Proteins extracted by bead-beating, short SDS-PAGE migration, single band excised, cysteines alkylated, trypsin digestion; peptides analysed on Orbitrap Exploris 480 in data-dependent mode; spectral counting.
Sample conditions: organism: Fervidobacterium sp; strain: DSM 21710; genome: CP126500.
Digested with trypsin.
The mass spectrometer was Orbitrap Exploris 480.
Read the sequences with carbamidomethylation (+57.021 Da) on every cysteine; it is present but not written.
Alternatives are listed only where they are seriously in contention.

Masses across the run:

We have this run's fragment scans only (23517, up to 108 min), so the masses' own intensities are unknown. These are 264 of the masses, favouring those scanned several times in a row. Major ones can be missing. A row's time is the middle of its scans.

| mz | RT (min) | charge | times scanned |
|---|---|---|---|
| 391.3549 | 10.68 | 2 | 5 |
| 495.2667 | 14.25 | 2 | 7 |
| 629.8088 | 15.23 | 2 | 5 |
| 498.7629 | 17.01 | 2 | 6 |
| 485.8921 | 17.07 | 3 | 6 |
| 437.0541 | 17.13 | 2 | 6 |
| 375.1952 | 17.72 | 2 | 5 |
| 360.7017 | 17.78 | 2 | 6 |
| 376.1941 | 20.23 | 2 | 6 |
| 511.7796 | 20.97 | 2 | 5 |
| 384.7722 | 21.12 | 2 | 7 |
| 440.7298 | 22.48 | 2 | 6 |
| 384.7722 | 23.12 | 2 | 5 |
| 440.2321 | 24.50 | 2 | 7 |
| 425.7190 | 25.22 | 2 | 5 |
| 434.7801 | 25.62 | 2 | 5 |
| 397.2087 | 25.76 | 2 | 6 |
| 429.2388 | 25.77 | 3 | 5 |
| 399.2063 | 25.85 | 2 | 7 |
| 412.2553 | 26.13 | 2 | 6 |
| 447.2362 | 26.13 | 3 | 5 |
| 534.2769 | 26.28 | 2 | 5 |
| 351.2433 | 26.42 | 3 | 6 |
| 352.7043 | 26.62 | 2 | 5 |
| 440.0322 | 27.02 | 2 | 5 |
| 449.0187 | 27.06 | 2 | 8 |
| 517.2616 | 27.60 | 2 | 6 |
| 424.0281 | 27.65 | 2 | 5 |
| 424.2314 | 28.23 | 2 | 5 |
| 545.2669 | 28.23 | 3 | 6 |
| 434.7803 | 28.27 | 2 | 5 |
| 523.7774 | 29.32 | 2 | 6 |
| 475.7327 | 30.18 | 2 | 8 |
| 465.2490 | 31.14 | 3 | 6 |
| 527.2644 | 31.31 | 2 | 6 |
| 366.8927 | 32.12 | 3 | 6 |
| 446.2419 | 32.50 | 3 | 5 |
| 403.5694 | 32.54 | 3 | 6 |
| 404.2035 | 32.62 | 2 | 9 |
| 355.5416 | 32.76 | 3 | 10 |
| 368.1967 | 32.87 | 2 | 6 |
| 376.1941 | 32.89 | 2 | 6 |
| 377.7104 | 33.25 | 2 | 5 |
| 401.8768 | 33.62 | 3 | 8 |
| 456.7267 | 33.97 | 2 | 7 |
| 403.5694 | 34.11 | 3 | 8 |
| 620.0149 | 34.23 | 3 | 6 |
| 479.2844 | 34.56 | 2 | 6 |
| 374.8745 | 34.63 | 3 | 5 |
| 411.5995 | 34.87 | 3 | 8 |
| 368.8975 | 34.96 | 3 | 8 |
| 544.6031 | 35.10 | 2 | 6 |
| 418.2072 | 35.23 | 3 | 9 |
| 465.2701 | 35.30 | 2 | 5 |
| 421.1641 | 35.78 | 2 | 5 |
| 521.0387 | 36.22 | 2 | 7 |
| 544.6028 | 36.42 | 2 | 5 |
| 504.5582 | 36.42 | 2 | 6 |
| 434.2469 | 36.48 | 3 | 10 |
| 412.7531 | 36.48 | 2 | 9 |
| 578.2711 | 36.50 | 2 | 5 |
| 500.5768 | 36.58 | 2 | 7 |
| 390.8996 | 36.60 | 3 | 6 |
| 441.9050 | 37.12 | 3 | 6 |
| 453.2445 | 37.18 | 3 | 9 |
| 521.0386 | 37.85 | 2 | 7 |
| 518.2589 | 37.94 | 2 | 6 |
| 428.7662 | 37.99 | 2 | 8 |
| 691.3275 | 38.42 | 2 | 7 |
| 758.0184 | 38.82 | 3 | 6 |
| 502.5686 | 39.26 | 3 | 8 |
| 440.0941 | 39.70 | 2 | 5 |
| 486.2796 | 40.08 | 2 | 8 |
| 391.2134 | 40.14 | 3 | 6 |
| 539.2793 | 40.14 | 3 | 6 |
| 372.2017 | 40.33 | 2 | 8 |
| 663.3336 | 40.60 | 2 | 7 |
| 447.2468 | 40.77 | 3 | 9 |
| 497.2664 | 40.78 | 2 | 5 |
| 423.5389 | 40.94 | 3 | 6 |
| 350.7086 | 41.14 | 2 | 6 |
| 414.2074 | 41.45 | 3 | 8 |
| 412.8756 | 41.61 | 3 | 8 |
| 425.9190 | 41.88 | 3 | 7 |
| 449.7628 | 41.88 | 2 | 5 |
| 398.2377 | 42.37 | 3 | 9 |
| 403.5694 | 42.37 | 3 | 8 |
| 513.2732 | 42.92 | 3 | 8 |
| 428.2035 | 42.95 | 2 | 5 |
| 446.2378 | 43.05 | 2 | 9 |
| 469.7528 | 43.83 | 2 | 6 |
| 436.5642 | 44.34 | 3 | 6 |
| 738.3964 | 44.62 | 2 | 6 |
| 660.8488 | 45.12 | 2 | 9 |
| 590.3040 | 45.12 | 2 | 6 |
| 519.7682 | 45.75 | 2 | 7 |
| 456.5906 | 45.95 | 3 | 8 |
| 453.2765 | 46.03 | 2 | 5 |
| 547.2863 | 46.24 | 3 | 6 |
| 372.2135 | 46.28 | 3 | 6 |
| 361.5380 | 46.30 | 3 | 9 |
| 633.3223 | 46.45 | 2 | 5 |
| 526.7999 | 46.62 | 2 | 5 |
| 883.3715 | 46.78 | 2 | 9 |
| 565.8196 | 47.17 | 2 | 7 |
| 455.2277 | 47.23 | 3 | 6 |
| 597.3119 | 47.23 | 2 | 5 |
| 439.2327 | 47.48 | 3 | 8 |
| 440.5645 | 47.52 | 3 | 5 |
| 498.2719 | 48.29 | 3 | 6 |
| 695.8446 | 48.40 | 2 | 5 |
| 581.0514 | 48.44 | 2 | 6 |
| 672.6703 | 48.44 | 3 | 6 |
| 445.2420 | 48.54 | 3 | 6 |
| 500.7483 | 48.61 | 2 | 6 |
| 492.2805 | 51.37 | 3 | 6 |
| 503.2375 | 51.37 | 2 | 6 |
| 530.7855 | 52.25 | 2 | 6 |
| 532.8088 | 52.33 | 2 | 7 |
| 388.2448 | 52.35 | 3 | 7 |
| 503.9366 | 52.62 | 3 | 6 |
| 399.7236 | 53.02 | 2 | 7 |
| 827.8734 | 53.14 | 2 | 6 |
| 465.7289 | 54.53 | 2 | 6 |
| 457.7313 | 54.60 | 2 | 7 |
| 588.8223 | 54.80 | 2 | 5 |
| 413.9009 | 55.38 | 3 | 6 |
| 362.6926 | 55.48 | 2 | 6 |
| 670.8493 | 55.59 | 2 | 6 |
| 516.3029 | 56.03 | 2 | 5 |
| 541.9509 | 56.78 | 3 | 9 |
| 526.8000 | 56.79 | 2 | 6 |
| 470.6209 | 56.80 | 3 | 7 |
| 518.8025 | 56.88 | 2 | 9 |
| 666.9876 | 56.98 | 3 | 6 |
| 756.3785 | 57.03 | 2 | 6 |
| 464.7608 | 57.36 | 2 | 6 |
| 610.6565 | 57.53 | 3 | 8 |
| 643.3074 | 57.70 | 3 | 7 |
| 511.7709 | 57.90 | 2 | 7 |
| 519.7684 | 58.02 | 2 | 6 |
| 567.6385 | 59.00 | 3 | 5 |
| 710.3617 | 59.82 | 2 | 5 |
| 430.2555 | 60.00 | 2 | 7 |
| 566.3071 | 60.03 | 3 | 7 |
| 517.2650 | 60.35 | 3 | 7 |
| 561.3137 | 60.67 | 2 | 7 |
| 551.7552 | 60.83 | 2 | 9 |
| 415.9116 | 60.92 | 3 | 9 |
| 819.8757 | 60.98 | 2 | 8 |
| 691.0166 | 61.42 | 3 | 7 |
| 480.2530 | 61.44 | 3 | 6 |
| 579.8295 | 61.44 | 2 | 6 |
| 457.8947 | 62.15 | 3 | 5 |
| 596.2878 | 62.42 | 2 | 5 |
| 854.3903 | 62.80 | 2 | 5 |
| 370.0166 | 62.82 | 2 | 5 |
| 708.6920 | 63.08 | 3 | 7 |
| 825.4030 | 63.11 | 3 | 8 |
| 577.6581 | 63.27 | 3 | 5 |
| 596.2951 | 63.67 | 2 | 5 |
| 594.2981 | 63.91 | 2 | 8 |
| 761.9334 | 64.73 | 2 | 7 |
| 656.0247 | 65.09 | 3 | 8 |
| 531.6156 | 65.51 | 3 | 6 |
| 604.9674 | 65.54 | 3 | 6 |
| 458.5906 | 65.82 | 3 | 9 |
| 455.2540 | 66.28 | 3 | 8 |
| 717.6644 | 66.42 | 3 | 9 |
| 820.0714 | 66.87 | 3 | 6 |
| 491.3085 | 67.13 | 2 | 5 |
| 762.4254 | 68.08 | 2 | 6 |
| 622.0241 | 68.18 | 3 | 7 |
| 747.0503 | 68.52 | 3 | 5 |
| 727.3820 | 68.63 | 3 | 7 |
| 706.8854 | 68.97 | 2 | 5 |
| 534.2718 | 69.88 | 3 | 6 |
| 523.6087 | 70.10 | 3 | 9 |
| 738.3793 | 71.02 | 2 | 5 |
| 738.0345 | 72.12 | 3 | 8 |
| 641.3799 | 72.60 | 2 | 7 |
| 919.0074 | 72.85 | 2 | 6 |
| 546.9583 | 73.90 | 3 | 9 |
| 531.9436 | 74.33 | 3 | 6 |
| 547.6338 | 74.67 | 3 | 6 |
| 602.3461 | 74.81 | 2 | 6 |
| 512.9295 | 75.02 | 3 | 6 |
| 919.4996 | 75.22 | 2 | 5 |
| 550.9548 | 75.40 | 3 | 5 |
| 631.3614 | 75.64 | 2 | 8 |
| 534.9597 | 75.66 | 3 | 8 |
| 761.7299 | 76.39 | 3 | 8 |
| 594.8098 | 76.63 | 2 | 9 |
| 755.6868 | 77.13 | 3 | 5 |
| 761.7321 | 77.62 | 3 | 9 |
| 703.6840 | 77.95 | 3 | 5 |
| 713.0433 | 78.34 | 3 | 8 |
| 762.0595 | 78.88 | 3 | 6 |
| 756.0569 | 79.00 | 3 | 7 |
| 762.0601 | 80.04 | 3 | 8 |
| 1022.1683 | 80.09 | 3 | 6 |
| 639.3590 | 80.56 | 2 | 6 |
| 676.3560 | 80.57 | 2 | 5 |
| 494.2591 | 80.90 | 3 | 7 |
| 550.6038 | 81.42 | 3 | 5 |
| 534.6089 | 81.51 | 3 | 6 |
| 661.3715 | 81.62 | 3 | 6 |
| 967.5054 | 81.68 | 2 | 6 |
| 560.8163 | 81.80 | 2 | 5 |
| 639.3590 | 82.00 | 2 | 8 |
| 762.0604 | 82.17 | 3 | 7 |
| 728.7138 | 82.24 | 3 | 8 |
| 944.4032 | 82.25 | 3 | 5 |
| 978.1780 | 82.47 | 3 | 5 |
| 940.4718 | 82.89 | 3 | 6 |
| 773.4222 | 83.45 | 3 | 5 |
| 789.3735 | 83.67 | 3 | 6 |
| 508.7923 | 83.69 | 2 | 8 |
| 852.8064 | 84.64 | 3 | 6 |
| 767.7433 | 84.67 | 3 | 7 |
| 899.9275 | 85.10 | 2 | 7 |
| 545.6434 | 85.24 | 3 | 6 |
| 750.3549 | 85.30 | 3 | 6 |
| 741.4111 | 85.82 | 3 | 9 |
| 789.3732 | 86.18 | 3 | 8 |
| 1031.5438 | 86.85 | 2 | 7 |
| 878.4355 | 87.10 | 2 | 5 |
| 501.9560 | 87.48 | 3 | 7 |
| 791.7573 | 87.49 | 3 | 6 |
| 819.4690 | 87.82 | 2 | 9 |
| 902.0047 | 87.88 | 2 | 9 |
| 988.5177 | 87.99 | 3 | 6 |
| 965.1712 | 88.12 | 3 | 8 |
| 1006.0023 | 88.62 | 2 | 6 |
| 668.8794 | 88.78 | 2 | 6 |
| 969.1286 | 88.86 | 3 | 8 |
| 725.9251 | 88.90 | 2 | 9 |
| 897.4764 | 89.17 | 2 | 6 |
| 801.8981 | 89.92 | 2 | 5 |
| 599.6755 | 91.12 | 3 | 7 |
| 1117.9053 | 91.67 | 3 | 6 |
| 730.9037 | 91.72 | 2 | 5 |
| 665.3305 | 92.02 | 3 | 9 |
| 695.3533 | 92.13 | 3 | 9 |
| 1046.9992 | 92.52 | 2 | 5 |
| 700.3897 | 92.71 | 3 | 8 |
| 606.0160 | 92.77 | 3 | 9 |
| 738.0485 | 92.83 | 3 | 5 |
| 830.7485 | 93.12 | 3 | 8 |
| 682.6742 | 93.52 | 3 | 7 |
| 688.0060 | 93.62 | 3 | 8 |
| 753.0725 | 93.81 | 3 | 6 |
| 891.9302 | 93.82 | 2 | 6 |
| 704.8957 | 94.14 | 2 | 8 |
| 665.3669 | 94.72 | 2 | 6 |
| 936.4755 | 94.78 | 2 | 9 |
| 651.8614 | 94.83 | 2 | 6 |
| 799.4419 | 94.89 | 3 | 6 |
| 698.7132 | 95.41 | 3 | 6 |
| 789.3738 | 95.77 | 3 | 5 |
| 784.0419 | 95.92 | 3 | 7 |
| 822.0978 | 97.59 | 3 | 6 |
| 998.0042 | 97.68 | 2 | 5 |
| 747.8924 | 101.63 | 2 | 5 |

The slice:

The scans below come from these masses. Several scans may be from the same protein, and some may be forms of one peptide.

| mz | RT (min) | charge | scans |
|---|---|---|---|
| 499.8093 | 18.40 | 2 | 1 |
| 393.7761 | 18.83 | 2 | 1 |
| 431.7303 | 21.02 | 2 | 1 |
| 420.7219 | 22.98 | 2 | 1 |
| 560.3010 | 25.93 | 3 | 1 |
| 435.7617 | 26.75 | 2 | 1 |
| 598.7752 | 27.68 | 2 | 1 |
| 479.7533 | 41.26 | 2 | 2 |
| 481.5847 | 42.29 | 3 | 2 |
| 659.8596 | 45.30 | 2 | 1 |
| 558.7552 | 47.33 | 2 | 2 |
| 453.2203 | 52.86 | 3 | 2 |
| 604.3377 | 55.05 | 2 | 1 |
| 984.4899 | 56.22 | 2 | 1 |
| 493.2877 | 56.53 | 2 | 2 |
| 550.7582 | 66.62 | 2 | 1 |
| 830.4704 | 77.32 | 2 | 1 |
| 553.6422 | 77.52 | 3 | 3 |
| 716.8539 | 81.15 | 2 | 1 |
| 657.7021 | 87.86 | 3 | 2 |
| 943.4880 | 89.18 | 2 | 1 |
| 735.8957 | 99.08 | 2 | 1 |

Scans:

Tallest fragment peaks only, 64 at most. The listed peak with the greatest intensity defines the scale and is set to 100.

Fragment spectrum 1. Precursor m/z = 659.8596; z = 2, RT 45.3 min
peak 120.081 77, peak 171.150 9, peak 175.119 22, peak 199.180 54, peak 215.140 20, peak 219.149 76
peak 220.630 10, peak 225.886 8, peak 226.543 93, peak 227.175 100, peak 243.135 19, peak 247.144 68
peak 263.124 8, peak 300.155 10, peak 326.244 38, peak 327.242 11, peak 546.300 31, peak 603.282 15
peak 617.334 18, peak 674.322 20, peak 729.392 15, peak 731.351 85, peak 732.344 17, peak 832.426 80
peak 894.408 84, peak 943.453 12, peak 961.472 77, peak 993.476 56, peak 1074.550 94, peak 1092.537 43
Interpreted peaks: 175.119 [y1 +R] | 603.282 [y6] | 674.322 [y7 +A] | 731.351 [y8 +G] | 894.408 [y9 +Y] | 993.476 [y10 +V] | 1092.537 [y11 +V] | 227.175 [b2 +LI] | 326.244 [b3 +V] | 199.180 [a2]
Best candidate: LIVVYGAGGQADR
Match confidence: 99%
Competing matches: n/a
Protein: UDP-N-acetylmuramyl-tripeptide synthetase (murE, A0A7V4NGJ4, Fervidobacterium pennivorans)
Further peaks fit a co-eluting peptide: FVIETNAGNTVR (2+, m/z 660.85): 247.144 [b2] | 546.300 [y5] | 617.334 [y6] | 832.426 [b8] | 961.472 [y9] | 1074.550 [y10]

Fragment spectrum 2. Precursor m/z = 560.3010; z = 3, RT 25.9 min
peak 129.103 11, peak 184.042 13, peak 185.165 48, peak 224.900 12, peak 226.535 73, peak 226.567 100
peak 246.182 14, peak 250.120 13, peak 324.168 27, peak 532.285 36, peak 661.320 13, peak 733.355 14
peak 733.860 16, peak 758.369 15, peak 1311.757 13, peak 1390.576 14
Interpreted peaks: 532.285 [y4] | 661.320 [y5 +E] | 758.369 [y6 +P] | 733.860 [y13 2+] | 185.165 [a2] | 324.168 [int(VSH)]
Best candidate: VIVSHIGTNPETQRQ
Match confidence: 90%
Competing matches: n/a
Protein: Branched-chain amino acid dehydrogenase (JM64_03895, A0A172T2N0, Fervidobacterium pennivorans)

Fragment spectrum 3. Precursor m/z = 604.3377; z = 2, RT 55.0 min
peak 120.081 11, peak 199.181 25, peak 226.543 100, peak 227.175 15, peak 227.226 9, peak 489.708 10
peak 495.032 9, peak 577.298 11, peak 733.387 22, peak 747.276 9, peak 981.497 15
Interpreted peaks: 577.298 [y6] | 733.387 [y8 +GV] | 981.497 [y10 +TF] | 227.175 [b2 +LI] | 199.181 [a2] | 120.081 [F immonium]
Best candidate: LITFGVTGTNGK
Match confidence: 90%
Competing matches: n/a
Protein: UDP-N-acetylmuramyl-tripeptide synthetase (murE, A0A7V4NGJ4, Fervidobacterium pennivorans)

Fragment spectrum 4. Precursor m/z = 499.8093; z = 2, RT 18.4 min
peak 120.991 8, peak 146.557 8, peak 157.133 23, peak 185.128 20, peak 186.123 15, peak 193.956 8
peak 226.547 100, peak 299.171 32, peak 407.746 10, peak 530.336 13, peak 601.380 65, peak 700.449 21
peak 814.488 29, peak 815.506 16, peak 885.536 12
Interpreted peaks: 530.336 [y4] | 601.380 [y5 +A] | 700.449 [y6 +V] | 814.488 [y7 +N] | 407.746 [y7 2+] | 885.536 [y8 +A] | 185.128 [b2 +LA] | 299.171 [b3 +N] | 157.133 [a2]
Best candidate: LANVAINRK
Match confidence: 99%
Competing matches: n/a
Protein: Large ribosomal subunit protein bL20 (rplT, A0A172T193, Fervidobacterium pennivorans)

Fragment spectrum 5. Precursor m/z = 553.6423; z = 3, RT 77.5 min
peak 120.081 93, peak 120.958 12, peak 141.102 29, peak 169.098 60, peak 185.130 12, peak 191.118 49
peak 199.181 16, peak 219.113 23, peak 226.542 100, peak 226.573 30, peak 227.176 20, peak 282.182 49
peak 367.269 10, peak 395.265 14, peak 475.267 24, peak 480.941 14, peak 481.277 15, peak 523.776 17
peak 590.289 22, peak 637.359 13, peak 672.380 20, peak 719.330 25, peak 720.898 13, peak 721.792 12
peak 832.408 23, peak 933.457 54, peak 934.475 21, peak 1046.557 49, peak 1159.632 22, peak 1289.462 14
Interpreted peaks: 475.267 [y4] | 590.289 [y5 +D] | 719.330 [y6 +E] | 832.408 [y7 +L] | 933.457 [y8 +T] | 1046.557 [y9 +L] | 523.776 [y9 2+] | 1159.632 [y10 +I] | 672.380 [y12 2+ +AL] | 720.898 [y13 2+ +P] | 480.941 [y13 3+] | 219.113 [b2 +FA] | 191.118 [a2] | 141.102 [int(AP-CO)] | 169.098 [int(AP)] | 185.130 [int(AL)] | 199.181 [int(LI-CO)] | 227.176 [int(LI)] | 282.182 [int(PAL)] | 395.265 [int(PALI)] | 120.081 [F immonium] | 481.277 [y13 3+ isotope]
Best candidate: FAPALILTLEDGKDR
Match confidence: 99%
Competing matches: n/a
Protein: Glutaredoxin (ENT72_06505, A0A172T4Z8, Fervidobacterium pennivorans)

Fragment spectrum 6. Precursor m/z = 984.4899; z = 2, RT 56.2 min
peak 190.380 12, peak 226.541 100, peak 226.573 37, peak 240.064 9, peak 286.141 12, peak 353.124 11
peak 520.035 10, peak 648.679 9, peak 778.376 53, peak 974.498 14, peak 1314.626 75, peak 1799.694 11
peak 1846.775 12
Interpreted peaks: 778.376 [y7] | 974.498 [y9 +PV] | 1314.626 [y12 +PEN] | 286.141 [b3 +IGD]
Best candidate: IGDAPTVPENPVPYDGAQK
Match confidence: 60%
Competing matches: n/a
Protein: Fibronectin type-III domain-containing protein (ENU12_03850, A0A7V4CMQ9, Fervidobacterium pennivorans), if the peptide is right

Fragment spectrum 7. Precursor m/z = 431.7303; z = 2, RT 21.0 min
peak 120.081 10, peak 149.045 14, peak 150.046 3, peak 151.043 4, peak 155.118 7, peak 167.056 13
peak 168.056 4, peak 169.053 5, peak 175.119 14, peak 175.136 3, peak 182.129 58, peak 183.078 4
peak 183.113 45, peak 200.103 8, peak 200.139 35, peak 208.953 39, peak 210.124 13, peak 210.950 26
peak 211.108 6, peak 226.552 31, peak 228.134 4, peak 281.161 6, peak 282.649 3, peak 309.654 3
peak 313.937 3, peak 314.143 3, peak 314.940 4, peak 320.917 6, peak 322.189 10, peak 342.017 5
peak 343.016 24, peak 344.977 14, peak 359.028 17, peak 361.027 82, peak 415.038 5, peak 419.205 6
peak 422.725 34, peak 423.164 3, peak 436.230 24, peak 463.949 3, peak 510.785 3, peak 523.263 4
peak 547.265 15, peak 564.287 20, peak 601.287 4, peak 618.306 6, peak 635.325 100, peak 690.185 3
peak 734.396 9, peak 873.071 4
Interpreted peaks: 175.119 [y1 +R] | 322.189 [y2 +F] | 436.230 [y3 +N] | 564.287 [y4 +Q] | 282.649 [y4 2+] | 635.325 [y5 +A] | 734.396 [y6 +V] | 228.134 [b2 +QV] | 419.205 [y3-NH3] | 547.265 [y4-NH3] | 618.306 [y5-NH3] | 309.654 [y5-NH3 2+] | 210.124 [b2-H2O] | 211.108 [b2-NH3] | 281.161 [b3-H2O] | 523.263 [b5-H2O] | 200.139 [a2] | 422.725 [precursor-H2O 2+] | 200.103 [int(AQ)] | 314.143 [int(AQN)] | 120.081 [F immonium]
Best candidate: QVAQNFR
Match confidence: 99%
Competing matches: n/a
Protein: Type II secretion system protein (ENT78_00735, A0A7V4NDF7, Fervidobacterium pennivorans)

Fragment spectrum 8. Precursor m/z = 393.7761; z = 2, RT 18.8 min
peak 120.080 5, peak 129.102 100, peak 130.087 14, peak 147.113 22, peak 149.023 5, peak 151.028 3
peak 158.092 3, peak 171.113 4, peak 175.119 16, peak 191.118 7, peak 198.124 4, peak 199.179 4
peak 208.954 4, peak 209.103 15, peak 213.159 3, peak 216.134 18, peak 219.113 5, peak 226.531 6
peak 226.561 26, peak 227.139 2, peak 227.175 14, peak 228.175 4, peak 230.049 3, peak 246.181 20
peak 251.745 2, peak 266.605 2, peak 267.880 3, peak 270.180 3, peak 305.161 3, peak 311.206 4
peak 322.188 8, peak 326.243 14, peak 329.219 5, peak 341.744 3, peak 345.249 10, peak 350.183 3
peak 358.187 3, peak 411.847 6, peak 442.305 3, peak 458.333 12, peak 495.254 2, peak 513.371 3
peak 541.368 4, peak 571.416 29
Interpreted peaks: 147.113 [y1 +K] | 246.181 [y2 +V] | 345.249 [y3 +V] | 458.333 [y4 +I] | 571.416 [y5 +I] | 216.134 [b2 +SK] | 329.219 [b3 +I] | 442.305 [b4 +I] | 541.368 [b5 +V] | 129.102 [y1-H2O] | 130.087 [y1-NH3] | 341.744 [y6-NH3 2+] | 198.124 [b2-H2O] | 311.206 [b3-H2O] | 326.243 [int(IIV)]
Best candidate: SKIIVVK
Match confidence: 99%
Competing matches: n/a
Protein: Purine-binding chemotaxis protein CheW (ENT78_01425, A0A7V4NDK7, Fervidobacterium pennivorans)

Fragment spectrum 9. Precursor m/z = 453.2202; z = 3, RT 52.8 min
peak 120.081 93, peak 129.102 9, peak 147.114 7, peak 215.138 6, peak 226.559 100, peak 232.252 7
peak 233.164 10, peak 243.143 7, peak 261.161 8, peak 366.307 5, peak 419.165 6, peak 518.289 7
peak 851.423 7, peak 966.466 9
Interpreted peaks: 147.114 [y1 +K] | 518.289 [y4 +NKE] | 851.423 [y7 +DFA] | 966.466 [y8 +D] | 261.161 [b2 +FL] | 129.102 [y1-H2O] | 233.164 [a2] | 120.081 [F immonium]
Best candidate: FLMDDFANKEK
Match confidence: 99%
Competing matches: n/a
Protein: Purine-binding chemotaxis protein CheW (ENT78_01425, A0A7V4NDK7, Fervidobacterium pennivorans)

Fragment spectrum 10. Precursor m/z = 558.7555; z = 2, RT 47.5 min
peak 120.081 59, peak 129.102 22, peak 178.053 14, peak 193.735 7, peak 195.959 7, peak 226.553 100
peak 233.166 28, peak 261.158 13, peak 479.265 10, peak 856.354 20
Interpreted peaks: 479.265 [y4] | 261.158 [b2 +FL] | 856.354 [b7] | 129.102 [y1-H2O] | 233.166 [a2] | 120.081 [F immonium]
Best candidate: FLM(+15.99)DDFANK
Match confidence: 90%
Competing matches: n/a
Protein: Purine-binding chemotaxis protein CheW (ENT78_01425, A0A7V4NDK7, Fervidobacterium pennivorans)

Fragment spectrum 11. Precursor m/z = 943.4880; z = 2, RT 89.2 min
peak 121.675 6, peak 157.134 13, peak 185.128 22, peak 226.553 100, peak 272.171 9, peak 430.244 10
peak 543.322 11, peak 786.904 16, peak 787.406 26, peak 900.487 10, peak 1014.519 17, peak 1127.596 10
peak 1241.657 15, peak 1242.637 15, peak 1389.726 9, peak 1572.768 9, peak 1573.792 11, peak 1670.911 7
Interpreted peaks: 272.171 [y2 +PR] | 430.244 [y4 +SA] | 543.322 [y5 +I] | 787.406 [y7 +ED] | 900.487 [y8 +L] | 1014.519 [y9 +N] | 1127.596 [y10 +I] | 1241.657 [y12 +GG] | 786.904 [y15 2+ +PSF] | 185.128 [b2 +AL] | 157.134 [a2]
Best candidate: ALEPSFGGINLEDISAPR
Match confidence: 99%
Competing matches: n/a
Protein: Malate dehydrogenase (ENU12_03060, A0A172T2L7, Fervidobacterium pennivorans)

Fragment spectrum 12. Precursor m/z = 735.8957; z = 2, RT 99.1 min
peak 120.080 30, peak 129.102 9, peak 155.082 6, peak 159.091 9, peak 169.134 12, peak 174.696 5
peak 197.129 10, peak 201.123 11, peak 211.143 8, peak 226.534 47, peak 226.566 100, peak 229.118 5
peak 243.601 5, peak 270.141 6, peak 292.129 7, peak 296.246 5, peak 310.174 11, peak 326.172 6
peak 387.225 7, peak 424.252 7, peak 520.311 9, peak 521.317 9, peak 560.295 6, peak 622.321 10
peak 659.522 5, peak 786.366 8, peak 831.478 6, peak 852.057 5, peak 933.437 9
Interpreted peaks: nothing assigned
Best candidate: no peptide assigned

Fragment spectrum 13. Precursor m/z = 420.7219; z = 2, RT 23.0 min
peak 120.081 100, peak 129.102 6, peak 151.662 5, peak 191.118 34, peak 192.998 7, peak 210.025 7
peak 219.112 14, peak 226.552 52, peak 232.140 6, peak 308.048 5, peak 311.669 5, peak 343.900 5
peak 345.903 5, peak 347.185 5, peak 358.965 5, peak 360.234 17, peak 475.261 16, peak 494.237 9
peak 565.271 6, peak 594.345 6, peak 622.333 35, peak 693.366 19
Interpreted peaks: 360.234 [y3 +GRK] | 475.261 [y4 +D] | 622.333 [y5 +F] | 311.669 [y5 2+] | 693.366 [y6 +A] | 347.185 [y6 2+] | 219.112 [b2 +FA] | 129.102 [y1-H2O] | 191.118 [a2] | 120.081 [F immonium]
Best candidate: FAFDGRK
Match confidence: 98%
Competing matches: n/a
Protein: Large ribosomal subunit protein bL20 (rplT, A0A172T193, Fervidobacterium pennivorans)

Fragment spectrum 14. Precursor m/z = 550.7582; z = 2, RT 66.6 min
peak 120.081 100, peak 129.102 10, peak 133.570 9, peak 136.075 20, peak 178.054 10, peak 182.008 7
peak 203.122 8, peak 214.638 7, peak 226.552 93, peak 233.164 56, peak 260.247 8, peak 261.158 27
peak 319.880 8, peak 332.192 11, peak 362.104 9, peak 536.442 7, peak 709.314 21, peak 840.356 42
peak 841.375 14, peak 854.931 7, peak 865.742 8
Interpreted peaks: 332.192 [y3 +ANK] | 709.314 [y6 +DDF] | 261.158 [b2 +FL] | 840.356 [b7] | 129.102 [y1-H2O] | 233.164 [a2] | 362.104 [int(MDD)] | 120.081 [F immonium]
Best candidate: FLMDDFANK
Match confidence: 99%
Competing matches: n/a
Protein: Purine-binding chemotaxis protein CheW (ENT78_01425, A0A7V4NDK7, Fervidobacterium pennivorans)

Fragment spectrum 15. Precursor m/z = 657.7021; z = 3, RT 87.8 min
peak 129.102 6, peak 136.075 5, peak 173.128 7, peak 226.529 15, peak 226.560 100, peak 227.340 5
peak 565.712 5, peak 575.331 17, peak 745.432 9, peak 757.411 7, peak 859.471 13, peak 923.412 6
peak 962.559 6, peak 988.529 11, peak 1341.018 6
Interpreted peaks: 575.331 [y4] | 745.432 [y6 +GI] | 859.471 [y7 +N] | 988.529 [y8 +E] | 757.411 [b7] | 173.128 [a2]
Best candidate: LSELDKALLENGIWITR
Match confidence: 90%
Competing matches: n/a
Protein: Fibronectin type-III domain-containing protein (ENU12_03850, A0A7V4CMQ9, Fervidobacterium pennivorans)

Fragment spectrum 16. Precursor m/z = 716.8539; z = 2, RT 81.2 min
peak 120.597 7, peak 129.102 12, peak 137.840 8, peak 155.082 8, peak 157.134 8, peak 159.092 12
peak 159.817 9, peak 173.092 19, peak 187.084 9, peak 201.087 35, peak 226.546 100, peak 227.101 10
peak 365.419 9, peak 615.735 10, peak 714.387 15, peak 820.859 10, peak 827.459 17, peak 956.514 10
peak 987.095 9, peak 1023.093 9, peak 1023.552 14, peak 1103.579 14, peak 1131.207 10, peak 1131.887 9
Interpreted peaks: 714.387 [y6] | 827.459 [y7 +L] | 956.514 [y8 +E] | 1103.579 [y9 +F] | 201.087 [b2 +AE] | 129.102 [y1-H2O] | 173.092 [a2]
Best candidate: AEEFELYFGTVK
Match confidence: 90%
Competing matches: n/a
Protein: Fibronectin type-III domain-containing protein (ENU12_03850, A0A7V4CMQ9, Fervidobacterium pennivorans)

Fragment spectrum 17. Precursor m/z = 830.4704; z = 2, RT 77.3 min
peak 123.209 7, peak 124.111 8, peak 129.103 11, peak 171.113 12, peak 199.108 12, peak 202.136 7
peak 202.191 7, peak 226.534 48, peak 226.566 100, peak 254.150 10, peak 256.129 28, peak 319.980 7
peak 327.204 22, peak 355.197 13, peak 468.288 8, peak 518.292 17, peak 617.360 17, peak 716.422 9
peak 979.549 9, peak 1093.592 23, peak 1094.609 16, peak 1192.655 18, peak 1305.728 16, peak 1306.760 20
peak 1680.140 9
Interpreted peaks: 518.292 [y5] | 617.360 [y6 +V] | 716.422 [y7 +V] | 1093.592 [y10 +DYV] | 1192.655 [y11 +V] | 1305.728 [y12 +L] | 199.108 [b2 +TP] | 256.129 [b3 +G] | 355.197 [b4 +V] | 468.288 [b5 +L] | 129.103 [y1-H2O] | 171.113 [a2] | 327.204 [a4] | 254.150 [int(PGV)]
Best candidate: TPGVLVDYVVVSQGVK
Match confidence: 50%
Competing matches: TPGVIVDYVVVSQGVK [50%]
Mass alone cannot separate the I and L versions.
Protein: Branched-chain amino acid dehydrogenase (JM64_03895, A0A172T2N0, Fervidobacterium pennivorans)

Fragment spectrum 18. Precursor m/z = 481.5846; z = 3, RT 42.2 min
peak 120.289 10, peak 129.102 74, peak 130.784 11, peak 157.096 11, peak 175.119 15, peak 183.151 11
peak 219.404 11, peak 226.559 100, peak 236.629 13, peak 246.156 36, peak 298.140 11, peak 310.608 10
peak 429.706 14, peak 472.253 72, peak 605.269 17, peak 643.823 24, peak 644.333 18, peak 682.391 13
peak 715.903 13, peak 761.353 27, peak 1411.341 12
Interpreted peaks: 175.119 [y1 +R] | 246.156 [y2 +A] | 472.253 [y4 +PE] | 236.629 [y4 2+] | 682.391 [y6 +PI] | 643.823 [y11 2+] | 157.096 [b2 +GV] | 761.353 [b7] | 429.706 [b8 2+ +P] | 129.102 [a2] | 298.140 [int(PEA)]
Best candidate: GVDGRFEPIPEAR
Match confidence: 99%
Competing matches: n/a
Protein: UDP-N-acetylmuramyl-tripeptide synthetase (murE, A0A7V4NGJ4, Fervidobacterium pennivorans)

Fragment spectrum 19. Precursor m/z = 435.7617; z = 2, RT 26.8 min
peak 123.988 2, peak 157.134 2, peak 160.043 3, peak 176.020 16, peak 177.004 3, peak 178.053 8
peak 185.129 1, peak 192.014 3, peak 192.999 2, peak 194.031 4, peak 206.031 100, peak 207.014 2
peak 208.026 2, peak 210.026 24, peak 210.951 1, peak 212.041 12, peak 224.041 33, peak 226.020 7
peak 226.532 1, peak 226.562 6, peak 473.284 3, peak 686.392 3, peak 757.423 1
Compared with scan 4, the neutral mass is about 128.10 Da lighter. The peaks in common include that scan's b2. Shifted by that mass: that scan's y5 to 473.284 (y4 here), y7 to 686.392 (y6 here), y8 to 757.423 (y7 here).
Interpreted peaks: 473.284 [y4] | 686.392 [y6 +NV] | 757.423 [y7 +A] | 185.129 [b2 +LA] | 157.134 [a2]
Best candidate: LANVAINR
Match confidence: 90%
Competing matches: n/a
Protein: Large ribosomal subunit protein bL20 (rplT, A0A172T193, Fervidobacterium pennivorans)

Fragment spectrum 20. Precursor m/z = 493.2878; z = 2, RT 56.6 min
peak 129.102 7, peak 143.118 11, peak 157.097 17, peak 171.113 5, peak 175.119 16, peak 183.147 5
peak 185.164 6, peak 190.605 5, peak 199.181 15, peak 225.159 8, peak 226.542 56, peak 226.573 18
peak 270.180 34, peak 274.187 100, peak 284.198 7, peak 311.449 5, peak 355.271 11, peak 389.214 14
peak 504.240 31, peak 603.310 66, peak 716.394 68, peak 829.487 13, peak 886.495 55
Interpreted peaks: 175.119 [y1 +R] | 274.187 [y2 +V] | 389.214 [y3 +D] | 504.240 [y4 +D] | 603.310 [y5 +V] | 716.394 [y6 +L] | 886.495 [y8 +GL] | 157.097 [b2 +VG] | 270.180 [b3 +L] | 129.102 [a2] | 143.118 [int(GL-CO)] | 171.113 [int(GL)] | 284.198 [int(GLL)]
Best candidate: VGLLVDDVR
Match confidence: 99%
Competing matches: n/a
Protein: Purine-binding chemotaxis protein CheW (ENT78_01425, A0A7V4NDK7, Fervidobacterium pennivorans)

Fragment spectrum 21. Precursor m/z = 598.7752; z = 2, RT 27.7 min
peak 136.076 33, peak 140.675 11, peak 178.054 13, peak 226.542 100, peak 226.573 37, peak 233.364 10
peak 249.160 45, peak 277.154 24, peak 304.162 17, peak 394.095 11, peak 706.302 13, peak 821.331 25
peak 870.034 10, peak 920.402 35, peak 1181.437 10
Interpreted peaks: 304.162 [y2 +ER] | 706.302 [y6] | 821.331 [y7 +D] | 920.402 [y8 +V] | 277.154 [b2 +IY] | 249.160 [a2] | 136.076 [Y immonium]
Best candidate: IYVDTEGDER
Match confidence: 90%
Competing matches: n/a
Protein: Uridine kinase (ENT78_10275, A0A7V4KEV1, Fervidobacterium pennivorans)

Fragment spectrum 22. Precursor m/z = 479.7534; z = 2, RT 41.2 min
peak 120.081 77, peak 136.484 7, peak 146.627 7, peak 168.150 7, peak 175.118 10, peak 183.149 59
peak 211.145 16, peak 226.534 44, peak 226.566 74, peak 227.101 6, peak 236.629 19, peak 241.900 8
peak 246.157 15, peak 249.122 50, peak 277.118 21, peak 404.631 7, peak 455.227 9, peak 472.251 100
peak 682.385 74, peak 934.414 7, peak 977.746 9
Against scan 18, this peptide measures about 484.24 Da lighter. Shared peaks include scan 18's y1, y2, y4, y4 2+ and y6. Shifted by that mass: scan 18's b7 to 277.118 (b2 here).
Interpreted peaks: 175.118 [y1 +R] | 246.157 [y2 +A] | 472.251 [y4 +PE] | 236.629 [y4 2+] | 682.385 [y6 +PI] | 277.118 [b2 +FE] | 455.227 [y4-NH3] | 249.122 [a2] | 183.149 [int(PI-CO)] | 211.145 [int(PI)] | 227.101 [int(EP)] | 120.081 [F immonium]
Best candidate: FEPIPEAR
Match confidence: 95%
Competing matches: n/a
Protein: UDP-N-acetylmuramyl-tripeptide synthetase (murE, A0A7V4NGJ4, Fervidobacterium pennivorans)

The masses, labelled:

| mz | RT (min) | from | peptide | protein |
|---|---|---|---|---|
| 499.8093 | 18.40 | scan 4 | LANVAINRK | rplT |
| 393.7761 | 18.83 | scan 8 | SKIIVVK | Purine-binding chemotaxis protein CheW (A0A7V4NDK7) |
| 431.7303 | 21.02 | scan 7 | QVAQNFR | Type II secretion system protein (A0A7V4NDF7) |
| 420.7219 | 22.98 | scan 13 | FAFDGRK | rplT |
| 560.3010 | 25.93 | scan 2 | VIVSHIGTNPETQRQ | Branched-chain amino acid dehydrogenase (A0A172T2N0) |
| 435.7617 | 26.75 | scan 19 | LANVAINR | rplT |
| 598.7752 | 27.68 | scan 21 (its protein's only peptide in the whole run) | IYVDTEGDER | Uridine kinase (A0A7V4KEV1) (rests on one peptide) |
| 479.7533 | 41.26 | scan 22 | FEPIPEAR | murE |
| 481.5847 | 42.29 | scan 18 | GVDGRFEPIPEAR | murE |
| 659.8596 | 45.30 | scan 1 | LIVVYGAGGQADR | murE |
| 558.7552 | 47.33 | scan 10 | FLM(+15.99)DDFANK | Purine-binding chemotaxis protein CheW (A0A7V4NDK7) |
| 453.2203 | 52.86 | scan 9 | FLMDDFANKEK | Purine-binding chemotaxis protein CheW (A0A7V4NDK7) |
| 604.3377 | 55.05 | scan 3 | LITFGVTGTNGK | murE |
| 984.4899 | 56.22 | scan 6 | IGDAPTVPENPVPYDGAQK (uncertain) | Fibronectin type-III domain-containing protein (A0A7V4CMQ9), if the peptide is right |
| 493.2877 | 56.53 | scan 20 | VGLLVDDVR | Purine-binding chemotaxis protein CheW (A0A7V4NDK7) |
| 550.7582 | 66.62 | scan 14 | FLMDDFANK | Purine-binding chemotaxis protein CheW (A0A7V4NDK7) |
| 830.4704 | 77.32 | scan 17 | TPGVLVDYVVVSQGVK (I or L uncertain) | Branched-chain amino acid dehydrogenase (A0A172T2N0) |
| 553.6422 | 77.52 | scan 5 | FAPALILTLEDGKDR | Glutaredoxin (A0A172T4Z8) |
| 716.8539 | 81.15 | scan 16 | AEEFELYFGTVK | Fibronectin type-III domain-containing protein (A0A7V4CMQ9) |
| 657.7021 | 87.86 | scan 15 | LSELDKALLENGIWITR | Fibronectin type-III domain-containing protein (A0A7V4CMQ9) |
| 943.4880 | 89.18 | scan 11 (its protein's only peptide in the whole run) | ALEPSFGGINLEDISAPR | Malate dehydrogenase (A0A172T2L7) (rests on one peptide) |
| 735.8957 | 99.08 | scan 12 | unassigned | - |

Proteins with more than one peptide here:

- Scans 1, 3, 18 and 22: 4 peptides of UDP-N-acetylmuramyl-tripeptide synthetase (murE, A0A7V4NGJ4, Fervidobacterium pennivorans). These scans cover residues 107-118, 329-341 and 373-385 of its 499 residues.
- Scans 2 and 17: 2 peptides of Branched-chain amino acid dehydrogenase (JM64_03895, A0A172T2N0, Fervidobacterium pennivorans). These scans cover residues 71-85 and 203-218 of its 218 residues.
- Scans 4, 13 and 19: 3 peptides of Large ribosomal subunit protein bL20 (rplT, A0A172T193, Fervidobacterium pennivorans). These scans cover residues 44-50 and 84-92 of its 118 residues.
- Scans 8, 9, 10, 14 and 20: 4 peptides of Purine-binding chemotaxis protein CheW (ENT78_01425, A0A7V4NDK7, Fervidobacterium pennivorans). These scans cover residues 61-78 and 85-93 of its 150 residues.
- Scans 15 and 16: 2 peptides of Fibronectin type-III domain-containing protein (ENU12_03850, A0A7V4CMQ9, Fervidobacterium pennivorans). These scans cover residues 78-94 and 675-686 of its 1131 residues. Scan 6 may belong here too.